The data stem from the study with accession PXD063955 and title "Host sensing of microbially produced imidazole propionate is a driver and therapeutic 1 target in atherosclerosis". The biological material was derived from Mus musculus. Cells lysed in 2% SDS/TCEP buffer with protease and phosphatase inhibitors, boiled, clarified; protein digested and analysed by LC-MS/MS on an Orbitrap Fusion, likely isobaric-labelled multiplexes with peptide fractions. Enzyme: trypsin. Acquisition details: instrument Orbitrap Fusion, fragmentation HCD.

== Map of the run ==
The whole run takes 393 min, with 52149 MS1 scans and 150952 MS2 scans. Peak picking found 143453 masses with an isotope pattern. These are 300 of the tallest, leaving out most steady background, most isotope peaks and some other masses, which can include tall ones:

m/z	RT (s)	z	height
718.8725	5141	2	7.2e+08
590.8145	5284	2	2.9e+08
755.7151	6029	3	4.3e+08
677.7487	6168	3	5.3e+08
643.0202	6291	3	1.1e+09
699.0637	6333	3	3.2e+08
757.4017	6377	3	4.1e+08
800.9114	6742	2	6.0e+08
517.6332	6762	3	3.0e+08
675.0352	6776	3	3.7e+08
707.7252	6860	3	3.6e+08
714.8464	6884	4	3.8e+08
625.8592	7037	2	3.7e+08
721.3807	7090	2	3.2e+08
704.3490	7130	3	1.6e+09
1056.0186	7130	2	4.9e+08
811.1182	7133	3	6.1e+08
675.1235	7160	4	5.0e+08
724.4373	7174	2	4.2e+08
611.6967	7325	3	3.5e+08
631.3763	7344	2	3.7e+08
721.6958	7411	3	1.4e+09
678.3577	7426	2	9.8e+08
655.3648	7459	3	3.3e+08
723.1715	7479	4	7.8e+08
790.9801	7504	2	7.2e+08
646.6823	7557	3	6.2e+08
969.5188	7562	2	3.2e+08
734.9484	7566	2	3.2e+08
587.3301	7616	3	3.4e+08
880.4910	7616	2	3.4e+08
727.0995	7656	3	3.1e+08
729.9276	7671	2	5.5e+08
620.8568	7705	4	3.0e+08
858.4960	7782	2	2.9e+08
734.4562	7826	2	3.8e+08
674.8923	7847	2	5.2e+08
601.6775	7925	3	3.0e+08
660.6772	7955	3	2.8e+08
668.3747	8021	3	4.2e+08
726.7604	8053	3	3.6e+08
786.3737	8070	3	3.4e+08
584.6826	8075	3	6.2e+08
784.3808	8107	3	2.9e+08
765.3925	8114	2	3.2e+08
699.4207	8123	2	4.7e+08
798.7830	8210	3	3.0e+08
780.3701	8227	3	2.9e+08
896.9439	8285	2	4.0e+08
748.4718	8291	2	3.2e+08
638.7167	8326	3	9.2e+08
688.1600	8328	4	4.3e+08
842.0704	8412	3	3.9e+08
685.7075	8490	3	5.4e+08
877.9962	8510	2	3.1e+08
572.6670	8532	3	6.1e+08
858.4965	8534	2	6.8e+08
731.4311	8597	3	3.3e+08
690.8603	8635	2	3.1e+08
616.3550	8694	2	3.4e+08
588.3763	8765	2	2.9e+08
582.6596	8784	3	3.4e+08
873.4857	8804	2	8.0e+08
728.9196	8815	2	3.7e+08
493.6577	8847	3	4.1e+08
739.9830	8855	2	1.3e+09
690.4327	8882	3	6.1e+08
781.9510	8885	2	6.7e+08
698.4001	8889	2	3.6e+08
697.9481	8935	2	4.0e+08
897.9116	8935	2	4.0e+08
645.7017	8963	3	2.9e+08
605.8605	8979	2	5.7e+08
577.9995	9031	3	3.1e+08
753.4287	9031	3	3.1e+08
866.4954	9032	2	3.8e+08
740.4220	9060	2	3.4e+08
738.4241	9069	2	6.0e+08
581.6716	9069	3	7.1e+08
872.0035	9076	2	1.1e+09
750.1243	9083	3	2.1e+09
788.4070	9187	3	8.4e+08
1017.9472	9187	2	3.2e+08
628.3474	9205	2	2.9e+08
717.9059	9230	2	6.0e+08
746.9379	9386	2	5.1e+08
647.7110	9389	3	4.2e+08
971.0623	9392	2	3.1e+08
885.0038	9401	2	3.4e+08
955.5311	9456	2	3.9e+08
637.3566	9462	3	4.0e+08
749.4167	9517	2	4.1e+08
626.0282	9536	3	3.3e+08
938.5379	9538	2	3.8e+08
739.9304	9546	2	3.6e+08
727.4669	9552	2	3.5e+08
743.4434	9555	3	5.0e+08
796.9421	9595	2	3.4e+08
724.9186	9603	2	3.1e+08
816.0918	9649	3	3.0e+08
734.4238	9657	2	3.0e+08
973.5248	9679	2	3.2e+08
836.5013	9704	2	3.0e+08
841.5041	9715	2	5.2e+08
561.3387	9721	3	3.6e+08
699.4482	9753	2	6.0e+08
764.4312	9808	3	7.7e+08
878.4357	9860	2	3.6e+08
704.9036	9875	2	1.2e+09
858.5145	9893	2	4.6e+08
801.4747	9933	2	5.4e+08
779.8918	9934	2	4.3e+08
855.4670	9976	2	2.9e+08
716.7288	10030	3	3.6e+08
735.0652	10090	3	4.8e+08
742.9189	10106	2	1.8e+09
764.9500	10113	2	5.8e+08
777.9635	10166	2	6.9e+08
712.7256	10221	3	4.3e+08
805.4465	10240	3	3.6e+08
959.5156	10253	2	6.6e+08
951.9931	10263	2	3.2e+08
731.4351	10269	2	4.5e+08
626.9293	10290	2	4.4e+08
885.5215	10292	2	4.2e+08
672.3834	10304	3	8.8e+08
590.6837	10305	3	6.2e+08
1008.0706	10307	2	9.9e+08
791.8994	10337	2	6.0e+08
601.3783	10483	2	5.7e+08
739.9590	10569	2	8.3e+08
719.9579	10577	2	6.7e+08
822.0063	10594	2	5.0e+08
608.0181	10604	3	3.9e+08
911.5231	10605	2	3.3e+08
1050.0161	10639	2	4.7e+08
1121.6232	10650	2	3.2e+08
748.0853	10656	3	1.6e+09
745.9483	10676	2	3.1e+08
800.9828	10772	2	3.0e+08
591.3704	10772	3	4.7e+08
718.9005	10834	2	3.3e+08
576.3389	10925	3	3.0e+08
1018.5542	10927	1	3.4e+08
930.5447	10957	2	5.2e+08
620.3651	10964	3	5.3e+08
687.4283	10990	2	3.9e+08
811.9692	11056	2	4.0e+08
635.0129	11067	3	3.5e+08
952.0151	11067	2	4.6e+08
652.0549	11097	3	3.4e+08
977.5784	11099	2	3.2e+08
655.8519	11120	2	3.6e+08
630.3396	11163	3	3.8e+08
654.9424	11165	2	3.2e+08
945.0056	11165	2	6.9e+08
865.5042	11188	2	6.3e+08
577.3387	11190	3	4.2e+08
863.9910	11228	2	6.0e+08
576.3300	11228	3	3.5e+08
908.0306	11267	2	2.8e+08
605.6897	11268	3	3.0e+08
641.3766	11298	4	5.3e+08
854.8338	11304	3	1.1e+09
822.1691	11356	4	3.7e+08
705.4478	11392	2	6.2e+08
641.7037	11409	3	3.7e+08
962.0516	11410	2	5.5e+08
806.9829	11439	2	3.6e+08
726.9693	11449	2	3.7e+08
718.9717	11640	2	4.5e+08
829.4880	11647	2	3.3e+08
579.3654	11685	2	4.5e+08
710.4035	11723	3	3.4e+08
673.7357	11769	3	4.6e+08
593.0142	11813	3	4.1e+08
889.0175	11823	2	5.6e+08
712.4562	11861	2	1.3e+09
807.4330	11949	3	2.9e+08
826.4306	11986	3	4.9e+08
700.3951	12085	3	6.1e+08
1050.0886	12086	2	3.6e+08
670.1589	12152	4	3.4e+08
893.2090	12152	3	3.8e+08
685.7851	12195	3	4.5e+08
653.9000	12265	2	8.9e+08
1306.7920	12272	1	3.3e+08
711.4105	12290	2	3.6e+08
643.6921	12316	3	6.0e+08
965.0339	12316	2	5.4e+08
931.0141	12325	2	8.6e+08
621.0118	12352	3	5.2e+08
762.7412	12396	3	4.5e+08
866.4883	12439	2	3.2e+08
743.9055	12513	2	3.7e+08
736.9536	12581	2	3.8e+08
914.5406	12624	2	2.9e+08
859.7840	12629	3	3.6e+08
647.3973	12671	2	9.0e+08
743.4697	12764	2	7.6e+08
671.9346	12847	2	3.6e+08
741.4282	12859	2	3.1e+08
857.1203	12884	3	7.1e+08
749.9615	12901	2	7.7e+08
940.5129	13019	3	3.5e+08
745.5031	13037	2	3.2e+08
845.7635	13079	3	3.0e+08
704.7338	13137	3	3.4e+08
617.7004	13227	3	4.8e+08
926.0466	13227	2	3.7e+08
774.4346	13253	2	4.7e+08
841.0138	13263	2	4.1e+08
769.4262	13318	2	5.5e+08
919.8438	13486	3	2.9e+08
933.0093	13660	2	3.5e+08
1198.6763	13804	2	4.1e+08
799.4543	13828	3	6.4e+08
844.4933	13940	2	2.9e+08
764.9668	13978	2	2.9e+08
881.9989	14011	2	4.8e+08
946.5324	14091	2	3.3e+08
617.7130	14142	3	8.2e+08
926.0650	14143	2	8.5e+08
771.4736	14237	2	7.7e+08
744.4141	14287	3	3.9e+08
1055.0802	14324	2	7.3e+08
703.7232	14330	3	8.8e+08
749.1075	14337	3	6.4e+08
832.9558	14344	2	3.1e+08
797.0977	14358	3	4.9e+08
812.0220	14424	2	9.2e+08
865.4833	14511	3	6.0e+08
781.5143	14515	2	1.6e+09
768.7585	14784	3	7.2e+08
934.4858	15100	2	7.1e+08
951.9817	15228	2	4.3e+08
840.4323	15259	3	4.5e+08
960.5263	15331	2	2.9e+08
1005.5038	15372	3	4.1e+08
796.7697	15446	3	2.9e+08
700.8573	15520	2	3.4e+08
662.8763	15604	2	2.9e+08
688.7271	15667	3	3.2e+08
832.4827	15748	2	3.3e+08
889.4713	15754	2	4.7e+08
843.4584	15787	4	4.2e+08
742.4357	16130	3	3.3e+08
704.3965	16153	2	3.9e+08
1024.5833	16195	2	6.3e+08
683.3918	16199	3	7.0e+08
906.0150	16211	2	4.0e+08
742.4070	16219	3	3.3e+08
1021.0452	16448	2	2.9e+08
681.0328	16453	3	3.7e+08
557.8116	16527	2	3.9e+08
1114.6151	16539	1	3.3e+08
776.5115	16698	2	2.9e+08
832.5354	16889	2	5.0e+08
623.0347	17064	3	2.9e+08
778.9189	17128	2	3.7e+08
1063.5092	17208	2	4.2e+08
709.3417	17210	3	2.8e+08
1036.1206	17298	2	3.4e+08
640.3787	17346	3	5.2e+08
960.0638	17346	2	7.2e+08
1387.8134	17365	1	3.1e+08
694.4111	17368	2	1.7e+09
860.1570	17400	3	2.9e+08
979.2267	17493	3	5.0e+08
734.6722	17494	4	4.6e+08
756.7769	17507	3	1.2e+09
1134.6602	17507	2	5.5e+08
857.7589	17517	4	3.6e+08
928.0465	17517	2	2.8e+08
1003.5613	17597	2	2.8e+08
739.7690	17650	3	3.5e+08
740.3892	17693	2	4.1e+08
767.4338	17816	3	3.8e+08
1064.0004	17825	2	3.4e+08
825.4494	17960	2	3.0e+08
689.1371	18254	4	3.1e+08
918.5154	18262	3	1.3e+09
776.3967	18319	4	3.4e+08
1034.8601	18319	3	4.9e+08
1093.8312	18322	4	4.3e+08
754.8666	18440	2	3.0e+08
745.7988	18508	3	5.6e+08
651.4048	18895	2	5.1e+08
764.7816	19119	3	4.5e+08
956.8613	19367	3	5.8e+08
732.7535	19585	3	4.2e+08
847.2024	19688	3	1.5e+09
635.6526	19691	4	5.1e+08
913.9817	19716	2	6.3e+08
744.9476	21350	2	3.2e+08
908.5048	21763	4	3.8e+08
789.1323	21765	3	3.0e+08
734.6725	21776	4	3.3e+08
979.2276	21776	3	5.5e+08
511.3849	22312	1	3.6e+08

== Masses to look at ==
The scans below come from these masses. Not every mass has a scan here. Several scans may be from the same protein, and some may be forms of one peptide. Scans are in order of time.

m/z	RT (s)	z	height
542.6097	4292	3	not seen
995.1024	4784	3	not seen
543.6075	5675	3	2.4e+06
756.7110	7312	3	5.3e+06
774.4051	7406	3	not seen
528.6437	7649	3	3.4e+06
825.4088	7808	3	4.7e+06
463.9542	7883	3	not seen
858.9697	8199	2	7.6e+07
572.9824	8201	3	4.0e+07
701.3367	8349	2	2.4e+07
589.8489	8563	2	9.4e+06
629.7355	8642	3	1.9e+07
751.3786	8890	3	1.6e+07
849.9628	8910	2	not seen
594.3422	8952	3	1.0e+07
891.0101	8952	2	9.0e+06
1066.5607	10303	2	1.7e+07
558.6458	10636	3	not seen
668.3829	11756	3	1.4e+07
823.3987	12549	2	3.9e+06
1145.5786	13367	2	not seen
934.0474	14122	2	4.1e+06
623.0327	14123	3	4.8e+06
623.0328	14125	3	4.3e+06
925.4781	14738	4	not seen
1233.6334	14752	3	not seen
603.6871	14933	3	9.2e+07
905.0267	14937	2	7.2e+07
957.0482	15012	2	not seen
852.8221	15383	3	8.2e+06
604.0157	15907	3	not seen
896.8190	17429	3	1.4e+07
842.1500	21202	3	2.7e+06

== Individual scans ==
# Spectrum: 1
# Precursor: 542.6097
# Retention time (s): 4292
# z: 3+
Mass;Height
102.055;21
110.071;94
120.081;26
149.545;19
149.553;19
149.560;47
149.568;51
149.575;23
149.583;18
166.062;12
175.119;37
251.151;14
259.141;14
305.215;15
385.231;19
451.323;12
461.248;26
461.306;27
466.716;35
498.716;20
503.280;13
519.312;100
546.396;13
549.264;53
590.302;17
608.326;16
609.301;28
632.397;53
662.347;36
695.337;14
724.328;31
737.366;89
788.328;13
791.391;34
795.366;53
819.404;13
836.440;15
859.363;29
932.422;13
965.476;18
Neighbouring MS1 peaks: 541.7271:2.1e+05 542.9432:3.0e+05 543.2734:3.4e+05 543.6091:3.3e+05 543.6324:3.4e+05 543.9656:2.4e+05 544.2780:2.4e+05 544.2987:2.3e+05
Peaks accounted for: y1 at 175.119 | y4 at 461.248 | b3 at 695.337 | y2-NH3 at 259.141 | immonium E at 102.055 | intact tag at 305.215
Proposed peptides: {"[+304.2071]-EC[+57.0215]TLEVEGQTR": 0.90}
Source protein: Vacuolar protein sorting-associated protein 8 homolog (Vps8, Q0P5W1)
Likely interfering peptide: [+304.2071]-DSTEVEISTGER, 3+, precursor 542.94. Ions: y5 at 549.264 | y6 at 662.347 | b4 at 737.366 | y7 at 791.391 | b6 at 965.476

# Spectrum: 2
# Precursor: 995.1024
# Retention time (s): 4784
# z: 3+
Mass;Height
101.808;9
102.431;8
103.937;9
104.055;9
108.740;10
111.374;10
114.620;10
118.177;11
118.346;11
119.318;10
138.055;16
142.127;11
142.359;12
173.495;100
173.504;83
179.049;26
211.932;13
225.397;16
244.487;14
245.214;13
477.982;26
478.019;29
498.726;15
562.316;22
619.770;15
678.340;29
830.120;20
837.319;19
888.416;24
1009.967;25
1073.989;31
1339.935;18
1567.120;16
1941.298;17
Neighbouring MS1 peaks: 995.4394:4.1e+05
Peaks accounted for: y1 at 179.049 | y8 at 837.319 | b3 at 562.316 | b10++ at 678.340 | b13++ at 888.416 | b15++ at 1009.967 | b16++ at 1073.989
Proposed peptides: {"[+304.2071]-AADAHVDAHYYEQNEQPTGTC[+57.0215]AAC[+57.0215]": 0.90}
Source protein: Adenosine kinase (Adk, P55264)

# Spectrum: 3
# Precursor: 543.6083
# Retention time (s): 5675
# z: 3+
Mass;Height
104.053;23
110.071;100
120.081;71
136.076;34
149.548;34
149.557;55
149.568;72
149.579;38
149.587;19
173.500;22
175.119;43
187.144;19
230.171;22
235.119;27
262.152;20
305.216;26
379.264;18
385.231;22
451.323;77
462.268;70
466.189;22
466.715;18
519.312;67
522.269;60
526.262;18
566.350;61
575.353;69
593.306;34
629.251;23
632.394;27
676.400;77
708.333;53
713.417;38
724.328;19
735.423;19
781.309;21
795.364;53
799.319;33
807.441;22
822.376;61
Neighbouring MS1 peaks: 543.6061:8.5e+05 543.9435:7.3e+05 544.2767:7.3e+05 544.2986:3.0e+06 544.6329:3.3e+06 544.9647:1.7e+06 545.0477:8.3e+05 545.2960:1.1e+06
Peaks accounted for: y1 at 175.119 | y2 at 262.152 | y4 at 462.268 | y5 at 575.353 | y6 at 676.400 | y7 at 807.441 | b2 at 522.269 | b3 at 593.306 | b4 at 708.333 | b5 at 822.376 | immonium M at 104.053 | intact tag at 305.216
Proposed peptides: {"[+304.2071]-GC[+57.0215]ADNMTLTVSR": 0.99}
Source protein: PDZ and LIM domain protein 1 (Pdlim1, O70400)

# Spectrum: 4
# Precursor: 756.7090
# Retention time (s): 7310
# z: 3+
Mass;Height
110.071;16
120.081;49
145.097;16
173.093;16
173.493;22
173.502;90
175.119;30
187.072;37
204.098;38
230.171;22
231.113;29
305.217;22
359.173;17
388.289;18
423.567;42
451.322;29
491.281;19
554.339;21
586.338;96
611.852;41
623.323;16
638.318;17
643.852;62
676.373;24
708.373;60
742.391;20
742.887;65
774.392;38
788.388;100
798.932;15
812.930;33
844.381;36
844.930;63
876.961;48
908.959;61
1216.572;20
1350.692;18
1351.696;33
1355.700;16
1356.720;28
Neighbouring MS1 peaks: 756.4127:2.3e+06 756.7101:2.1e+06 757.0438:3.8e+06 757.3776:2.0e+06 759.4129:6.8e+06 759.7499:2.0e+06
Peaks accounted for: y2 at 204.098 | b2 at 491.281 | b3 at 638.318 | b5++ at 586.338 | b6++ at 643.852 | b7++ at 708.373 | b8++ at 788.388 | b9++ at 844.930 | b10++ at 908.959 | y2-NH3 at 187.072 | int(TA-CO) at 145.097 | int(TA) at 173.093 | immonium F at 120.081 | intact tag at 305.217
Proposed peptides: {"[+304.2071]-EGM[+15.9949]TK[+304.2071]DEC[+57.0215]LQFTAN": 0.99}
Source protein: Proteasome subunit beta type-6 (Psmb6, Q60692)

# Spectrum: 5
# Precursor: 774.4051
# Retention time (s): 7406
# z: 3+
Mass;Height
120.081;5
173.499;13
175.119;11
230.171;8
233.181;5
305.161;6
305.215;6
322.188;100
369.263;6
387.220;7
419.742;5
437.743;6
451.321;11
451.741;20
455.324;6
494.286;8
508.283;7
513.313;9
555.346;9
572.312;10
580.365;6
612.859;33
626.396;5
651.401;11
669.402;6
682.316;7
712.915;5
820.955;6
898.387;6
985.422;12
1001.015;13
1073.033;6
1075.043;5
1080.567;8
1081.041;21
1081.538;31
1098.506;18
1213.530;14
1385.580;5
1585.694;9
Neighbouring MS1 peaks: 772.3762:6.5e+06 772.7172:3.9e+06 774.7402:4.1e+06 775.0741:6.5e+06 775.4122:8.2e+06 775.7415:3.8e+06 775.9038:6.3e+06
Peaks accounted for: y1 at 175.119 | y4 at 508.283 | immonium F at 120.081 | intact tag at 305.215
Proposed peptides: {"[+304.2071]-ADYLALVFEREDSYLGR": 0.55, "[+304.2071]-RERAFDANTMSSAEK[+304.2071]": 0.05}
Another sequence also explains some of the peaks.
Source protein: Sulfhydryl oxidase 1 (Qsox1, Q8BND5), if the peptide is right
Likely interfering peptide: [+304.2071]-K[+304.2071]SLGDDISSETSGDFR, 3+, precursor 774.74. Ions: y2 at 322.188 | y6 at 682.316 | y8 at 898.387 | y9 at 985.422 | y10 at 1098.506 | y11 at 1213.530 | y13 at 1385.580 | y15 at 1585.694

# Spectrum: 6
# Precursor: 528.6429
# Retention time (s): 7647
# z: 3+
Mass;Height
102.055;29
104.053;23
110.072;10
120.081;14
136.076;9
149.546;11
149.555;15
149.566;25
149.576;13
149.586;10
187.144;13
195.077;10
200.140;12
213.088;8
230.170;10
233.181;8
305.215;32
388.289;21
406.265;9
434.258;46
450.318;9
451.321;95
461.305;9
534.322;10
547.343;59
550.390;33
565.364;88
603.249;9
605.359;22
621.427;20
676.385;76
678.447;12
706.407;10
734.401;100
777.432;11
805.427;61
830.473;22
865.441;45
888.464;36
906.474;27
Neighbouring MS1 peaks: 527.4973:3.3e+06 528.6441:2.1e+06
Peaks accounted for: y1 at 451.321 | y2 at 565.364 | y3 at 678.447 | b1 at 434.258 | b2 at 547.343 | b3 at 676.385 | b4 at 805.427 | b5 at 906.474 | b5-H2O at 888.464 | a1 at 406.265 | a4 at 777.432 | immonium E at 102.055 | intact tag at 305.215
Proposed peptides: {"[+304.2071]-ELEETLNK[+304.2071]": 0.99}
Source protein: CLIP-associating protein 2 (Clasp2, Q8BRT1)

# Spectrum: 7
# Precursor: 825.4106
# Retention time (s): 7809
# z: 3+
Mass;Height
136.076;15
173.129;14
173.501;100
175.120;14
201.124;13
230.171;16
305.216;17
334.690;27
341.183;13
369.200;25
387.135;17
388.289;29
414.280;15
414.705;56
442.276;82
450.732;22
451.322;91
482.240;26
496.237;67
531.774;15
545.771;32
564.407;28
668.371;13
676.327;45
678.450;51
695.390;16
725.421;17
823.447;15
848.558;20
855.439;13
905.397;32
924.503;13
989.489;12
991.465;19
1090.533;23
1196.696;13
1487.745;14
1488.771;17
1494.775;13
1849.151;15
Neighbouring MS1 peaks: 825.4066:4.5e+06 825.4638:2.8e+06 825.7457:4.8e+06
Peaks accounted for: y1 at 451.322 | y2 at 564.407 | y3 at 678.450 | y5 at 848.558 | b1 at 442.276 | b3 at 668.371 | b3++ at 334.690 | b4++ at 414.705 | b5 at 991.465 | b5++ at 496.237 | b6 at 1090.533 | b6++ at 545.771 | a1 at 414.280 | int(PEC[+57.0215]) at 387.135 | immonium Y at 136.076 | intact tag at 305.216
Proposed peptides: {"[+304.2071]-HPEC[+57.0215]YVC[+57.0215]TDC[+57.0215]GINLK[+304.2071]": 0.99}
Source protein: PDZ and LIM domain protein 1 (Pdlim1, O70400)

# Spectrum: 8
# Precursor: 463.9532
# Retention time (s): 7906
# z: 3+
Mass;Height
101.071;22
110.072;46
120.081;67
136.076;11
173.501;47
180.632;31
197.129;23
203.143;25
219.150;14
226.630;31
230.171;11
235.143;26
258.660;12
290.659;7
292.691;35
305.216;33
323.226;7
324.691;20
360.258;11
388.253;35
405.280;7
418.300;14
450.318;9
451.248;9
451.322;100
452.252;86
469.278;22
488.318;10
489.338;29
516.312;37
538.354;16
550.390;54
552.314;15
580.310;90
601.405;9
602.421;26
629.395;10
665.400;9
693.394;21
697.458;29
Peaks accounted for: nothing assigned
Proposed peptides: unknown

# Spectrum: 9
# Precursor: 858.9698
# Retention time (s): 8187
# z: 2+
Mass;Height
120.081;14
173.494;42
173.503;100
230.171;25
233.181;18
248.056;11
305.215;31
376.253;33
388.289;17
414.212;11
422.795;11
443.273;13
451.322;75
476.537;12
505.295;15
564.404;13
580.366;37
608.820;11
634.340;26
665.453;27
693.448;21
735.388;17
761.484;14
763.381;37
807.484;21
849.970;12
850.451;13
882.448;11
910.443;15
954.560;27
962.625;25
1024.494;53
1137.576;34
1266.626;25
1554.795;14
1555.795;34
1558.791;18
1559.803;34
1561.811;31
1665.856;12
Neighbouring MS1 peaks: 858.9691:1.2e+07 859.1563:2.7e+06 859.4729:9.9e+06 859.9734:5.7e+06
Peaks accounted for: y1 at 451.322 | y2 at 580.366 | y3 at 693.448 | y4 at 807.484 | y5 at 954.560 | b1 at 376.253 | b2 at 505.295 | b3 at 634.340 | b4 at 763.381 | b5 at 910.443 | b6 at 1024.494 | b7 at 1137.576 | b8 at 1266.626 | a4 at 735.388 | parent-H2O++ at 849.970 | parent-NH3++ at 850.451 | immonium F at 120.081 | intact tag at 305.215
Proposed peptides: {"[+304.2071]-AEEEFNIEK[+304.2071]": 0.99}
Source protein: V-type proton ATPase subunit E 1 (Atp6v1e1, P50518) (or a close relative)

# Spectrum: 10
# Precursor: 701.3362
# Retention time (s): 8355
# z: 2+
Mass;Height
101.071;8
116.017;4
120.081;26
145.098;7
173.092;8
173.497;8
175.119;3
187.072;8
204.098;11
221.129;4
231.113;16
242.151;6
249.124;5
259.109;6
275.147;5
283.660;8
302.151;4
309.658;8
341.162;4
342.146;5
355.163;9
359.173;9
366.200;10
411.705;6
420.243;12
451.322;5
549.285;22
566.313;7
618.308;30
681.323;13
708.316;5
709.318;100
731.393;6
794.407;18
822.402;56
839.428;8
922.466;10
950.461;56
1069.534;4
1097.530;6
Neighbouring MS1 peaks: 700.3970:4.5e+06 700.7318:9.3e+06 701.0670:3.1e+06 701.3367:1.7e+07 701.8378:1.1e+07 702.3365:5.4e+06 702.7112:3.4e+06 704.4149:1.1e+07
Peaks accounted for: y2 at 204.098 | b1 at 420.243 | b2 at 549.285 | b3 at 709.318 | b4 at 822.402 | b5 at 950.461 | b6 at 1097.530 | y2-NH3 at 187.072 | a3 at 681.323 | a4 at 794.407 | a5 at 922.466 | a6 at 1069.534 | int(TA-CO) at 145.098 | int(TA) at 173.092 | int(FT-CO) at 221.129 | int(FT-H2O) at 231.113 | int(LQ) at 242.151 | int(FT) at 249.124 | immonium Q at 101.071 | immonium F at 120.081
Proposed peptides: {"[+304.2071]-DEC[+57.0215]LQFTAN": 0.99}
Source protein: Proteasome subunit beta type-6 (Psmb6, Q60692)

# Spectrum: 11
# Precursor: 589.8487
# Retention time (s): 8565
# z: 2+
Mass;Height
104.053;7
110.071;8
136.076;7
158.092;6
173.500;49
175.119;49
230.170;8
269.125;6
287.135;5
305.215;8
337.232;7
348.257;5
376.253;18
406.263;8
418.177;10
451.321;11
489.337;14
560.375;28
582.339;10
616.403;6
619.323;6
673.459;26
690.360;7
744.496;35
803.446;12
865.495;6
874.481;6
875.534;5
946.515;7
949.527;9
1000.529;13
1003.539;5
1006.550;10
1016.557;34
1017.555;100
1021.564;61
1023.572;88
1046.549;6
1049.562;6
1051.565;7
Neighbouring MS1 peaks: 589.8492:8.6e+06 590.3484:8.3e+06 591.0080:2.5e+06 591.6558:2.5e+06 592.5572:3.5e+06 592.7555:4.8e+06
Peaks accounted for: y1 at 175.119 | y5 at 619.323 | y6 at 690.360 | y7 at 803.446 | b1 at 376.253 | b2 at 489.337 | b3 at 560.375 | b4 at 673.459 | b5 at 744.496 | b6 at 875.534 | y1-NH3 at 158.092 | y2-NH3 at 287.135 | y3-NH3 at 418.177 | a1 at 348.257 | immonium M at 104.053 | intact tag at 305.215
Proposed peptides: {"[+304.2071]-ALALAMER": 0.99}
Source protein: Proteasome subunit beta type-6 (Psmb6, Q60692)

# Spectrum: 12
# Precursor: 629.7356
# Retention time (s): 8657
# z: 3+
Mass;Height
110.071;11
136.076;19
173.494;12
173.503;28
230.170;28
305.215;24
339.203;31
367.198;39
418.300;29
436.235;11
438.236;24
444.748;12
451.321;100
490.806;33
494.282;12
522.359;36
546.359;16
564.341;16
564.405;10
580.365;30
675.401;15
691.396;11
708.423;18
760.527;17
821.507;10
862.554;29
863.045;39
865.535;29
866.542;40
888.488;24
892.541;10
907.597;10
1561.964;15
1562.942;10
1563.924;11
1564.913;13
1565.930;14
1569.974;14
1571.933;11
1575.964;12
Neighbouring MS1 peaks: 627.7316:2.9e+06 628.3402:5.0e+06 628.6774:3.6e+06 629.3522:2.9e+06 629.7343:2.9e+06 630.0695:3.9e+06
Peaks accounted for: y1 at 451.321 | y4 at 760.527 | y5 at 907.597 | b3++ at 490.806 | b4++ at 564.341 | intact tag at 305.215
Proposed peptides: {"[+304.2071]-K[+304.2071]QDFPLVK[+304.2071]": 0.90}
Source protein: V-type proton ATPase subunit E 1 (Atp6v1e1, P50518)

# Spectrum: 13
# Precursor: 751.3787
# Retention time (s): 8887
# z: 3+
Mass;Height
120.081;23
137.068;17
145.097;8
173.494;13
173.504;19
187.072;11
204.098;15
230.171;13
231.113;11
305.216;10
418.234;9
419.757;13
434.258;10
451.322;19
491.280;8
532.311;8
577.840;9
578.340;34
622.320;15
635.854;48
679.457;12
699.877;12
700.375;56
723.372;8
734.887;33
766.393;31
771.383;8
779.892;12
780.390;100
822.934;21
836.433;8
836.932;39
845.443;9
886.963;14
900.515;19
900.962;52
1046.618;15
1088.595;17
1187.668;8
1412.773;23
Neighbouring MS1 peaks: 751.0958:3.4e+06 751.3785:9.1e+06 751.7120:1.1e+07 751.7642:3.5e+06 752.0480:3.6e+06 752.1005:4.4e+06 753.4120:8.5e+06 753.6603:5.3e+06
Against scan 4, the neutral mass is about 15.99 Da lighter. The peaks in common include that scan's b2 and y2. Moved by the same mass, divided by the ion's charge: that scan's b3 to 622.320, b5++ to 578.340, b6++ to 635.854, b7++ to 700.375, b8++ to 780.390.
Peaks accounted for: y2 at 204.098 | b1 at 434.258 | b2 at 491.280 | b3 at 622.320 | b4 at 723.372 | b5++ at 578.340 | b6++ at 635.854 | b7++ at 700.375 | b8++ at 780.390 | b9++ at 836.932 | b10++ at 900.962 | y2-NH3 at 187.072 | b8-H2O++ at 771.383 | immonium F at 120.081 | intact tag at 305.216
Proposed peptides: {"[+304.2071]-EGMTK[+304.2071]DEC[+57.0215]LQFTAN": 0.99}
Source protein: Proteasome subunit beta type-6 (Psmb6, Q60692)

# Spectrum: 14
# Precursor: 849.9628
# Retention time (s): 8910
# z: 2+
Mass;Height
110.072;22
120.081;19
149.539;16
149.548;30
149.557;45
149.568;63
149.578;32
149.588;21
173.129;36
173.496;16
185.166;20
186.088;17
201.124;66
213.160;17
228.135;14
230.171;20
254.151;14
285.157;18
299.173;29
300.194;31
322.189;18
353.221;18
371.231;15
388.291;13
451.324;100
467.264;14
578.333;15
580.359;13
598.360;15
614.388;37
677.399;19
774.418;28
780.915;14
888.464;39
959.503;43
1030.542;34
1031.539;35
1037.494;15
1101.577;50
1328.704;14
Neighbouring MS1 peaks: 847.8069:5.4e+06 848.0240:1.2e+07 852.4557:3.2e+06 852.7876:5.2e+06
Peaks accounted for: y1 at 451.324 | y2 at 614.388 | y3 at 774.418 | y4 at 888.464 | y5 at 959.503 | y6 at 1030.542 | y7 at 1101.577 | y9 at 1328.704 | b2 at 201.124 | b3 at 300.194 | b4 at 371.231 | b6 at 598.360 | b4-H2O at 353.221 | b5-H2O at 467.264 | a2 at 173.129 | int(LV-CO) at 185.166 | int(AN) at 186.088 | int(LV) at 213.160 | int(NL) at 228.135 | int(VAN) at 285.157 | int(ANL) at 299.173 | y6 13C at 1031.539
Proposed peptides: {"SLVANLAAANC[+57.0215]YK[+304.2071]": 0.99}
Source protein: Adenosine kinase (Adk, P55264)

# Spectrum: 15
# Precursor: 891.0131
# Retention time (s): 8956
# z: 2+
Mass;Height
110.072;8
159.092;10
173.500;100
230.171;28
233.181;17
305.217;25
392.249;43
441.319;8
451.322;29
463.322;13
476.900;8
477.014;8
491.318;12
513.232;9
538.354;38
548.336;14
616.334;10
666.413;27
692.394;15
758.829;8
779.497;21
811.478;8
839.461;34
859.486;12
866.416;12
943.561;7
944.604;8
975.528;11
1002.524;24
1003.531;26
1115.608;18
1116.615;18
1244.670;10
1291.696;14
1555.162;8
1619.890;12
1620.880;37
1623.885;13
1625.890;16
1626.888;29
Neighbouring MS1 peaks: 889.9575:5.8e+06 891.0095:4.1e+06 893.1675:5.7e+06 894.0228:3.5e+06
Peaks accounted for: y1 at 451.322 | y2 at 538.354 | y3 at 666.413 | y4 at 779.497 | b1 at 392.249 | b2 at 491.318 | b3 at 548.336 | b5 at 692.394 | b6 at 839.461 | b7 at 1002.524 | b8 at 1115.608 | a2 at 463.322 | intact tag at 305.217 | b7 13C at 1003.531 | b8 13C at 1116.615
Proposed peptides: {"[+304.2071]-SVGGSFYLQSK[+304.2071]": 0.99}
Source protein: Mitochondrial import inner membrane translocase subunit TIM16 (Pam16, Q9CQV1)

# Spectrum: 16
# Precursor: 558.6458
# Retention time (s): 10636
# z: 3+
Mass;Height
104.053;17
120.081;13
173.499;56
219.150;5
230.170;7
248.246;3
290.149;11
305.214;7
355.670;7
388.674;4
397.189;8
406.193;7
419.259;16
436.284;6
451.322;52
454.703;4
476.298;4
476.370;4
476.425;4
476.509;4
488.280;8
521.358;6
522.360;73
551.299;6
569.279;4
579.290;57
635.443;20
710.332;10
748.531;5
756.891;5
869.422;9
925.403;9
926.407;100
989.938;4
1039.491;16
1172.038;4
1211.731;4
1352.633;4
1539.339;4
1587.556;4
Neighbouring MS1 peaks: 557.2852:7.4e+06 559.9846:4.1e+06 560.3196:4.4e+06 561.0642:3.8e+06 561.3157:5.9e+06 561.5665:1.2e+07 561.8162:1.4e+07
Peaks accounted for: y1 at 451.322 | y2 at 522.360 | y3 at 635.443 | y4 at 748.531 | b1 at 419.259 | b2 at 579.290 | b3 at 710.332 | b5 at 926.407 | b6 at 1039.491 | a2 at 551.299 | immonium M at 104.053 | intact tag at 305.214
Proposed peptides: {"[+304.2071]-NC[+57.0215]MTDLLAK[+304.2071]": 0.99}
Source protein: Receptor expression-enhancing protein (Reep5, G3X8R0)

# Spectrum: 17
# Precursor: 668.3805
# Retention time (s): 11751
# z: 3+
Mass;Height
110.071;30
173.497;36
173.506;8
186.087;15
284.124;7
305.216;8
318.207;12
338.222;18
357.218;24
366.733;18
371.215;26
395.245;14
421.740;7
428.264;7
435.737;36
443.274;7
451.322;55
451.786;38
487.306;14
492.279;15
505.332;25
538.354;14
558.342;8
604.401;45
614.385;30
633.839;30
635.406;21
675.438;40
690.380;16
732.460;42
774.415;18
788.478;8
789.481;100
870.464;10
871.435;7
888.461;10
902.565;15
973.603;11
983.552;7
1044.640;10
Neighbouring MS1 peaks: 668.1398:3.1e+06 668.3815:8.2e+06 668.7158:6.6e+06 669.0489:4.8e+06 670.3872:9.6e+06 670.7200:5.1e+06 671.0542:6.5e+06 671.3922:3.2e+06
Relative to scan 14, the neutral mass is about 304.21 Da heavier. The peaks in common include that scan's y1, y2, y3 and y4. Shifted by that mass: that scan's b2 to 505.332, b3 to 604.401, b4 to 675.438, b6 to 902.565.
Peaks accounted for: y1 at 451.322 | y2 at 614.385 | y3 at 774.415 | y4 at 888.461 | b2 at 505.332 | b3 at 604.401 | b4 at 675.438 | b5 at 789.481 | b6 at 902.565 | b7 at 973.603 | b8 at 1044.640 | y4-NH3 at 871.435 | int(AN) at 186.087 | intact tag at 305.216
Proposed peptides: {"[+304.2071]-SLVANLAAANC[+57.0215]YK[+304.2071]": 0.99}
Source protein: Adenosine kinase (Adk, P55264)
Likely interfering peptide: [+304.2071]-LEGHELPADLPPHLIPPSK[+304.2071], 4+, precursor 667.89. Ions: y2 at 538.354 | y3 at 635.406 | y4 at 732.460 | b5 at 870.464 | b6 at 983.552

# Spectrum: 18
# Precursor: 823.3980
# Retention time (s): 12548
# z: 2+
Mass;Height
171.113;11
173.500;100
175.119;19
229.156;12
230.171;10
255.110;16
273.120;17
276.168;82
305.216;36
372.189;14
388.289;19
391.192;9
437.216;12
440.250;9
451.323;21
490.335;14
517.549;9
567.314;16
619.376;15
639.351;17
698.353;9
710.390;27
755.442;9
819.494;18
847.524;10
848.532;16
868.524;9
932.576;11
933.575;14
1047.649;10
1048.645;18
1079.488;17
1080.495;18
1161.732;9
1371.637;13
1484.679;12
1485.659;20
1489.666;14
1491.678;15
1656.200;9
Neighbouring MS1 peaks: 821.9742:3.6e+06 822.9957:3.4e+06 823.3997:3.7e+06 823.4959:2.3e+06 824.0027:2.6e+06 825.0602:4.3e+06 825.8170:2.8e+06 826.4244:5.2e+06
Peaks accounted for: y1 at 175.119 | y2 at 276.168 | y3 at 391.192 | y9 at 1079.488 | b2 at 567.314 | b3 at 698.353 | intact tag at 305.216 | y9 13C at 1080.495
Proposed peptides: {"[+304.2071]-FDMLMSPEDTR": 0.99}
Source protein: Leucine-rich repeat-containing protein 20 (Lrrc20, Q8CI70)

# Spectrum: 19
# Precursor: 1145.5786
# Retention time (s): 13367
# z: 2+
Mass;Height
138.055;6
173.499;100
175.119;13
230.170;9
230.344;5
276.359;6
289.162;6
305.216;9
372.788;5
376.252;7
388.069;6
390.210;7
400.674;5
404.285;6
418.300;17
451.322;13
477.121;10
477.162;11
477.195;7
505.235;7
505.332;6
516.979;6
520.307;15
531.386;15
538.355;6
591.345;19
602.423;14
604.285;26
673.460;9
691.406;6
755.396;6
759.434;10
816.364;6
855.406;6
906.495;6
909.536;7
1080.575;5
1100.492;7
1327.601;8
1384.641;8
Peaks accounted for: y1 at 175.119 | y2 at 289.162 | y4 at 604.285 | y6 at 816.364 | y12 at 1384.641 | b1 at 376.252 | b3 at 520.307 | b4 at 591.345 | b6 at 759.434 | b7 at 906.495 | intact tag at 305.216
Proposed peptides: {"[+304.2071]-AGSAPAFGPEALTPDWENR": 0.99}
Source protein: Proteasome subunit beta type-6 (Psmb6, Q60692)

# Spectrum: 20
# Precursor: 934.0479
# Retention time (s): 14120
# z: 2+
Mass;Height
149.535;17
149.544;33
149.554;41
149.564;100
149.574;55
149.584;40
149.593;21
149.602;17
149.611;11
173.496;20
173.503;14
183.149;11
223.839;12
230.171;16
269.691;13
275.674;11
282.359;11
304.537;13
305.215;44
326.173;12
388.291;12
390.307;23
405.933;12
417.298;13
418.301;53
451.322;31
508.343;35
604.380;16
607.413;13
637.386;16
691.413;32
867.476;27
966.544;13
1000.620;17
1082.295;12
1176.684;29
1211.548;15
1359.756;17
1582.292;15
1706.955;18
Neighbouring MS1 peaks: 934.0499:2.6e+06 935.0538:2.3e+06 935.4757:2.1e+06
Peaks accounted for: y1 at 451.322 | y2 at 508.343 | y3 at 637.386 | y5 at 867.476 | y6 at 966.544 | y8 at 1176.684 | b1 at 418.301 | b2 at 604.380 | b3 at 691.413 | b6 at 1000.620 | b9 at 1359.756 | a1 at 390.307 | intact tag at 305.215
Proposed peptides: {"[+304.2071]-IWSPLVTEEGK[+304.2071]": 0.99}
Source protein: PDZ and LIM domain protein 1 (Pdlim1, O70400)

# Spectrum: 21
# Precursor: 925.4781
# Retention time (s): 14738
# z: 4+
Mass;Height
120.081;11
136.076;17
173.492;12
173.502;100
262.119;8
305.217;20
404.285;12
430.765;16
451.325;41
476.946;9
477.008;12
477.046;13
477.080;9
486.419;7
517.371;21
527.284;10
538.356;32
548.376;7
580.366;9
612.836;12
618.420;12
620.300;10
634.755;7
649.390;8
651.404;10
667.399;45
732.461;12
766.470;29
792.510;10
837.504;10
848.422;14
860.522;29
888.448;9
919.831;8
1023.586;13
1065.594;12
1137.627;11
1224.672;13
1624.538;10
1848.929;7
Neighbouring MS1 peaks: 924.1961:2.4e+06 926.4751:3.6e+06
Peaks accounted for: y1 at 451.325 | y2 at 538.356 | y3 at 667.399 | y4 at 766.470 | y5 at 837.504 | y7 at 1065.594 | b1 at 404.285 | b2 at 517.371 | b3 at 618.420 | b4 at 732.461 | b5 at 860.522 | b6 at 1023.586 | b7 at 1137.627 | b8 at 1224.672 | y3-H2O at 649.390 | int(NF) at 262.119 | immonium F at 120.081 | immonium Y at 136.076 | intact tag at 305.217
Proposed peptides: {"[+304.2071]-VITNQYNSPTGLYSSENISNFNNAVESK[+304.2071]": 0.99}
Source protein: PDZ and LIM domain protein 1 (Pdlim1, O70400)

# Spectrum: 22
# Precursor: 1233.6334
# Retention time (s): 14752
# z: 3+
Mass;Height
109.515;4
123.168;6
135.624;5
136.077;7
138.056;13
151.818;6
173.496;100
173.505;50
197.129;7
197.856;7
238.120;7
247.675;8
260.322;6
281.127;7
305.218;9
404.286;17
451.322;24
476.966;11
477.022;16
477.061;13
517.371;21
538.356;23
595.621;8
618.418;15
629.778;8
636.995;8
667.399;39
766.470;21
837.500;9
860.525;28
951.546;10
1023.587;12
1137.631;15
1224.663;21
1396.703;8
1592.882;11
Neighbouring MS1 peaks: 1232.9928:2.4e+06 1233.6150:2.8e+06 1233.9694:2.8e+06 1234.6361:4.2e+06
Same neutral mass as scan 21, in a different charge state and at about the same time. The peaks in common include that scan's b6, b7, b8, y1, y2, y3, y4 and y5.
Peaks accounted for: y1 at 451.322 | y2 at 538.356 | y3 at 667.399 | y4 at 766.470 | y5 at 837.500 | y6 at 951.546 | b1 at 404.286 | b2 at 517.371 | b3 at 618.418 | b5 at 860.525 | b6 at 1023.587 | b7 at 1137.631 | b8 at 1224.663 | b12 at 1592.882 | y10-NH3 at 1396.703 | immonium Y at 136.077 | intact tag at 305.218
Proposed peptides: {"[+304.2071]-VITNQYNSPTGLYSSENISNFNNAVESK[+304.2071]": 0.99}
Source protein: PDZ and LIM domain protein 1 (Pdlim1, O70400)

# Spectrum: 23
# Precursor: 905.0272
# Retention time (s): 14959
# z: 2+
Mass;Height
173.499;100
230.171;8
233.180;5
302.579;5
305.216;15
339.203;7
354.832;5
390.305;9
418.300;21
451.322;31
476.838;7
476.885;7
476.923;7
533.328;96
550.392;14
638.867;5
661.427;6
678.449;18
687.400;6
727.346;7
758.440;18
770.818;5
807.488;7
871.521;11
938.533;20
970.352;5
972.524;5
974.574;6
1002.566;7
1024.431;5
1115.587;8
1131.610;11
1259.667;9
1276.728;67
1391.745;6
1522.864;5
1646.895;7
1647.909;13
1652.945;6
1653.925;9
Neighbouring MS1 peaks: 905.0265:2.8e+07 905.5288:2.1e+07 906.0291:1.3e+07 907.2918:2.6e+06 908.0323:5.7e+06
Peaks accounted for: y1 at 451.322 | y2 at 550.392 | y3 at 678.449 | y4 at 807.488 | y5 at 938.533 | y9 at 1276.728 | y9++ at 638.867 | y10 at 1391.745 | b1 at 418.300 | b2 at 533.328 | b4 at 687.400 | b5 at 758.440 | b6 at 871.521 | b7 at 1002.566 | b8 at 1131.610 | b9 at 1259.667 | y3-NH3 at 661.427 | a1 at 390.305 | a7 at 974.574 | int(PGAI) at 339.203 | intact tag at 305.216
Proposed peptides: {"[+304.2071]-LDPGAIMEQVK[+304.2071]": 0.99}
Source protein: Mitochondrial import inner membrane translocase subunit Tim13 (Timm13, P62075)

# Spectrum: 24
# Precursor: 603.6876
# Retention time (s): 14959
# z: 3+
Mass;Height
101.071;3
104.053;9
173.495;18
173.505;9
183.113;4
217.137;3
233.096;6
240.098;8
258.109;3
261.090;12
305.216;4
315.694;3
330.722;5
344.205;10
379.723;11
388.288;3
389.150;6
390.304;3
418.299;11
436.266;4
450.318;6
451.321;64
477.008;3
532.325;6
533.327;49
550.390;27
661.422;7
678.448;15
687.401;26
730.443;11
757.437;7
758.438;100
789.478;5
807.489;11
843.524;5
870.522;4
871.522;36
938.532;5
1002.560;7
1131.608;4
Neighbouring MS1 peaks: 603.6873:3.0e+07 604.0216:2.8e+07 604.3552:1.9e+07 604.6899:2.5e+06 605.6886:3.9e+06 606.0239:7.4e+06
The same neutral mass as scan 23, in a different charge state and at about the same time. Shared peaks include scan 23's b6, b7, b8, y1, y2, y3, y4 and y5.
Peaks accounted for: y1 at 451.321 | y2 at 550.390 | y3 at 678.448 | y4 at 807.489 | y5 at 938.532 | b1 at 418.299 | b2 at 533.327 | b4 at 687.401 | b5 at 758.438 | b6 at 871.522 | b7 at 1002.560 | b8 at 1131.608 | y3-NH3 at 661.422 | y4-H2O at 789.478 | a1 at 390.304 | a5 at 730.443 | a6 at 843.524 | int(ME-CO) at 233.096 | int(EQ-H2O) at 240.098 | int(EQ) at 258.109 | int(ME) at 261.090 | int(MEQ) at 389.150 | immonium Q at 101.071 | immonium M at 104.053 | intact tag at 305.216
Proposed peptides: {"[+304.2071]-LDPGAIMEQVK[+304.2071]": 0.99}
Source protein: Mitochondrial import inner membrane translocase subunit Tim13 (Timm13, P62075)

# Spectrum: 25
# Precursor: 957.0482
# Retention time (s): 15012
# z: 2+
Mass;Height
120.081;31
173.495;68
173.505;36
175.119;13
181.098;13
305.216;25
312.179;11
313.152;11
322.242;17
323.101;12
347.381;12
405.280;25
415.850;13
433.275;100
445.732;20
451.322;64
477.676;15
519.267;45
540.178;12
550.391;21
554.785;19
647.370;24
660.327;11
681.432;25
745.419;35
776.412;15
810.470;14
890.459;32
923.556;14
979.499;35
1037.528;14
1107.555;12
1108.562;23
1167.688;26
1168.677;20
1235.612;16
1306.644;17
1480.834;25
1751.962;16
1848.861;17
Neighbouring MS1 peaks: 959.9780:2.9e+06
Peaks accounted for: nothing assigned
Proposed peptides: unknown

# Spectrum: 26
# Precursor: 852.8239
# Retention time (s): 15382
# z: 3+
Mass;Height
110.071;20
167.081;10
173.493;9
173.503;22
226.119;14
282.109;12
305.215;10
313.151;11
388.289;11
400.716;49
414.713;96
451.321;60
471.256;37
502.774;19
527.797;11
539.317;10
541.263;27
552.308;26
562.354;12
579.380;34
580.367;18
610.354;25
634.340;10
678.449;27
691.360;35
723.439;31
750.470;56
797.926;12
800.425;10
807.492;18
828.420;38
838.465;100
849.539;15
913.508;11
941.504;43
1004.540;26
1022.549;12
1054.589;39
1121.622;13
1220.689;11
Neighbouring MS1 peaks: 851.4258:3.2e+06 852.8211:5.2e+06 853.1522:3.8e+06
Peaks accounted for: y1 at 451.321 | y2 at 580.367 | y4 at 750.470 | y5 at 849.539 | b3 at 634.340 | b4 at 691.360 | b5 at 828.420 | b5++ at 414.713 | b6 at 941.504 | b6++ at 471.256 | b7 at 1054.589 | b7++ at 527.797 | b12++ at 797.926 | y2-H2O at 562.354 | a5 at 800.425 | a6 at 913.508 | int(PQ) at 226.119 | int(PQS) at 313.151 | int(PQSLD) at 541.263 | immonium H at 110.071 | intact tag at 305.215
Proposed peptides: {"[+304.2071]-AEEGHLIPQSLDLVGLEK[+304.2071]": 0.99}
Source protein: Tyrosyl-DNA phosphodiesterase 2 (Tdp2, Q9JJX7)
Likely interfering peptide: [+304.2071]-YAAIDPSVVSAEELEVQK[+304.2071], 3+, precursor 852.81. Ions: b2 at 539.317 | y2 at 579.380 | b3 at 610.354 | y3 at 678.449 | b4 at 723.439 | y4 at 807.492 | b5 at 838.465 | b7 at 1022.549 | b8 at 1121.622 | b9 at 1220.689

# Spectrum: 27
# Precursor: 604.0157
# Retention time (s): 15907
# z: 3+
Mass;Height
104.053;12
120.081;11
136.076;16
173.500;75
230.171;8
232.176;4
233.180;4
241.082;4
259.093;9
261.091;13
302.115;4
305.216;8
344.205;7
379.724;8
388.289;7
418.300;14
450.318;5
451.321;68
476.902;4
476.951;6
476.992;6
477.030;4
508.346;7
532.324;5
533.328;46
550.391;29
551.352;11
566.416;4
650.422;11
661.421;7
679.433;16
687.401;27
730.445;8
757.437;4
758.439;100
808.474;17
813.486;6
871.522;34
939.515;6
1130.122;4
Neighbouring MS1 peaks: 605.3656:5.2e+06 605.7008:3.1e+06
Compared with scan 24, this peptide measures about 0.98 Da heavier. Shared peaks include scan 24's b1, b2, b4, b5, b6, y1 and y2. Shifted by that mass: that scan's y3 to 679.433, y4 to 808.474, y5 to 939.515.
Peaks accounted for: y1 at 451.321 | y2 at 550.391 | y3 at 679.433 | y4 at 808.474 | y5 at 939.515 | b1 at 418.300 | b2 at 533.328 | b4 at 687.401 | b5 at 758.439 | b6 at 871.522 | y3-H2O at 661.421 | a5 at 730.445 | int(EQ[+0.9840]-H2O) at 241.082 | int(EQ[+0.9840]) at 259.093 | int(ME) at 261.091 | immonium M at 104.053 | intact tag at 305.216
Proposed peptides: {"[+304.2071]-LDPGAIMEQ[+0.9840]VK[+304.2071]": 0.99}
Source protein: Mitochondrial import inner membrane translocase subunit Tim13 (Timm13, P62075)

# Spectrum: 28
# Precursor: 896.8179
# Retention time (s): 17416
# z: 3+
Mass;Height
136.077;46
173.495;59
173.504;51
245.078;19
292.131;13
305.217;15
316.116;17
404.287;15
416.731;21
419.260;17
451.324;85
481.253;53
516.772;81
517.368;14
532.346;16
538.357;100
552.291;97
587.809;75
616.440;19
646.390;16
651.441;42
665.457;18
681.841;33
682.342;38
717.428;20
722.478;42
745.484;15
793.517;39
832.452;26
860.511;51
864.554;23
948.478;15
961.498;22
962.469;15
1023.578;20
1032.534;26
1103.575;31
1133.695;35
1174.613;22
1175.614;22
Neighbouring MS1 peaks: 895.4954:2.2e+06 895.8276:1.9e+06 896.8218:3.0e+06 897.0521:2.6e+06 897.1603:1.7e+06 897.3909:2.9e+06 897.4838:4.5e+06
Peaks accounted for: y1 at 451.324 | y3 at 665.457 | y4 at 793.517 | y8 at 1133.695 | b1 at 404.287 | b2 at 517.368 | b3 at 616.440 | b4 at 745.484 | b5 at 860.511 | b6 at 1023.578 | immonium Y at 136.077 | intact tag at 305.217
Proposed peptides: {"[+304.2071]-VLVEDYC[+57.0215]C[+57.0215]LVPGSVQTLK[+304.2071]": 0.90}
Source protein: Integrator complex subunit 15 (Ints15, Q8BGA7)
Likely interfering peptide: [+304.2071]-NINADEAAAMGAVYQAAALSK[+304.2071], 3+, precursor 896.48. Ions: b2 at 532.346 | y2 at 538.357 | b3 at 646.390 | y3 at 651.441 | b4 at 717.428 | y4 at 722.478 | b5 at 832.452 | y6 at 864.554 | b6 at 961.498 | b7 at 1032.534 | b8 at 1103.575 | b9 at 1174.613

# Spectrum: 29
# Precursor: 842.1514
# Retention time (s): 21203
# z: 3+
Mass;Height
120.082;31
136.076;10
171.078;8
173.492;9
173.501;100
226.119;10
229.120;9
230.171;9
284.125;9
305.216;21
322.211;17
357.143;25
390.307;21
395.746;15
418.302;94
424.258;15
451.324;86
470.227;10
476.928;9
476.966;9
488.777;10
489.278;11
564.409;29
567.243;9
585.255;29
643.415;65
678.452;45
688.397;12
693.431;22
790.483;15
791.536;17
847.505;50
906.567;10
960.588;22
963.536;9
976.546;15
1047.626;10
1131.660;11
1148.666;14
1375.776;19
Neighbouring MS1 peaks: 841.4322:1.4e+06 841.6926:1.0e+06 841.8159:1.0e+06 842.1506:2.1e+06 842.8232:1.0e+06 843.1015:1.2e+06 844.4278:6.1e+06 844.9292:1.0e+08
Peaks accounted for: nothing assigned
Proposed peptides: unassigned
A peptide near this m/z would explain some peaks: [+304.2071]-LPQFGISTPGSDLDINIK[+304.2071], 3+, precursor 841.82. Ions: b3 at 643.415 | y3 at 678.452 | b4 at 790.483 | y4 at 791.536 | b5 at 847.505 | b6 at 960.588 | b8 at 1148.666 | y10 at 1375.776

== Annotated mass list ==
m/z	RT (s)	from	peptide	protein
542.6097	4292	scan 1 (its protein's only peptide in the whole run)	[+304.2071]-EC[+57.0215]TLEVEGQTR	Vps8 (rests on one peptide)
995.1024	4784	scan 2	[+304.2071]-AADAHVDAHYYEQNEQPTGTC[+57.0215]AAC[+57.0215]	Adk
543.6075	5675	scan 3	[+304.2071]-GC[+57.0215]ADNMTLTVSR	Pdlim1
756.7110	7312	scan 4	[+304.2071]-EGM[+15.9949]TK[+304.2071]DEC[+57.0215]LQFTAN	Psmb6
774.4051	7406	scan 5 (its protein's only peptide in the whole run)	[+304.2071]-ADYLALVFEREDSYLGR (uncertain)	Qsox1, if the peptide is right (rests on one peptide)
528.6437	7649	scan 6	[+304.2071]-ELEETLNK[+304.2071]	Clasp2
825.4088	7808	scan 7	[+304.2071]-HPEC[+57.0215]YVC[+57.0215]TDC[+57.0215]GINLK[+304.2071]	Pdlim1
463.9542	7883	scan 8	no label	-
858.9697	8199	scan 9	[+304.2071]-AEEEFNIEK[+304.2071]	Atp6v1e1 (or a close relative)
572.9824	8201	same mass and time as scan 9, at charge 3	[+304.2071]-AEEEFNIEK[+304.2071]	Atp6v1e1 (or a close relative)
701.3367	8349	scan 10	[+304.2071]-DEC[+57.0215]LQFTAN	Psmb6
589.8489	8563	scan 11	[+304.2071]-ALALAMER	Psmb6
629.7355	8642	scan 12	[+304.2071]-K[+304.2071]QDFPLVK[+304.2071]	Atp6v1e1
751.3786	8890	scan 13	[+304.2071]-EGMTK[+304.2071]DEC[+57.0215]LQFTAN	Psmb6
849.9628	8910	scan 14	SLVANLAAANC[+57.0215]YK[+304.2071]	Adk
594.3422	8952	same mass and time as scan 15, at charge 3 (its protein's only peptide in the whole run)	[+304.2071]-SVGGSFYLQSK[+304.2071]	Pam16 (rests on one peptide)
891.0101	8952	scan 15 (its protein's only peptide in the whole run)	[+304.2071]-SVGGSFYLQSK[+304.2071]	Pam16 (rests on one peptide)
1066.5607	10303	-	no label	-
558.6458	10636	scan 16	[+304.2071]-NC[+57.0215]MTDLLAK[+304.2071]	Reep5
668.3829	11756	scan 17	[+304.2071]-SLVANLAAANC[+57.0215]YK[+304.2071]	Adk
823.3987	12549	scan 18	[+304.2071]-FDMLMSPEDTR	Lrrc20
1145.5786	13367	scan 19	[+304.2071]-AGSAPAFGPEALTPDWENR	Psmb6
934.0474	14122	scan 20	[+304.2071]-IWSPLVTEEGK[+304.2071]	Pdlim1
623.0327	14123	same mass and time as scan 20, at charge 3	[+304.2071]-IWSPLVTEEGK[+304.2071]	Pdlim1
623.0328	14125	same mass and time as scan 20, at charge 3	[+304.2071]-IWSPLVTEEGK[+304.2071]	Pdlim1
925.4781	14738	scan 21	[+304.2071]-VITNQYNSPTGLYSSENISNFNNAVESK[+304.2071]	Pdlim1
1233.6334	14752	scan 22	[+304.2071]-VITNQYNSPTGLYSSENISNFNNAVESK[+304.2071]	Pdlim1
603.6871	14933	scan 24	[+304.2071]-LDPGAIMEQVK[+304.2071]	Timm13
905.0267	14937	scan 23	[+304.2071]-LDPGAIMEQVK[+304.2071]	Timm13
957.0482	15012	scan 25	no label	-
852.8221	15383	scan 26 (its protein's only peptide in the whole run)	[+304.2071]-AEEGHLIPQSLDLVGLEK[+304.2071]	Tdp2 (rests on one peptide)
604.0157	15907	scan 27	[+304.2071]-LDPGAIMEQ[+0.9840]VK[+304.2071]	Timm13
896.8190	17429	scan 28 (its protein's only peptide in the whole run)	[+304.2071]-VLVEDYC[+57.0215]C[+57.0215]LVPGSVQTLK[+304.2071]	Ints15 (rests on one peptide)
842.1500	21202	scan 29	no label	-

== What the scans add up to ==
- Scans 2, 14 and 17: 2 peptides of Adenosine kinase (Adk, P55264). These scans cover residues 119-142 and 149-161 of its 361 residues.
- Scans 3, 7, 20, 21 and 22: 4 peptides of PDZ and LIM domain protein 1 (Pdlim1, O70400). These scans cover residues 72-83, 88-98, 137-164 and 278-292 of its 327 residues.
- Scans 4, 10, 11, 13 and 19: 4 peptides of Proteasome subunit beta type-6 (Psmb6, Q60692). These scans cover residues 10-28 and 178-199 of its 238 residues.
- Scans 9 and 12: 2 peptides of V-type proton ATPase subunit E 1 (Atp6v1e1, P50518). These scans cover residues 34-42 and 138-145 of its 226 residues. 1 of the peptides could also come from a close relative.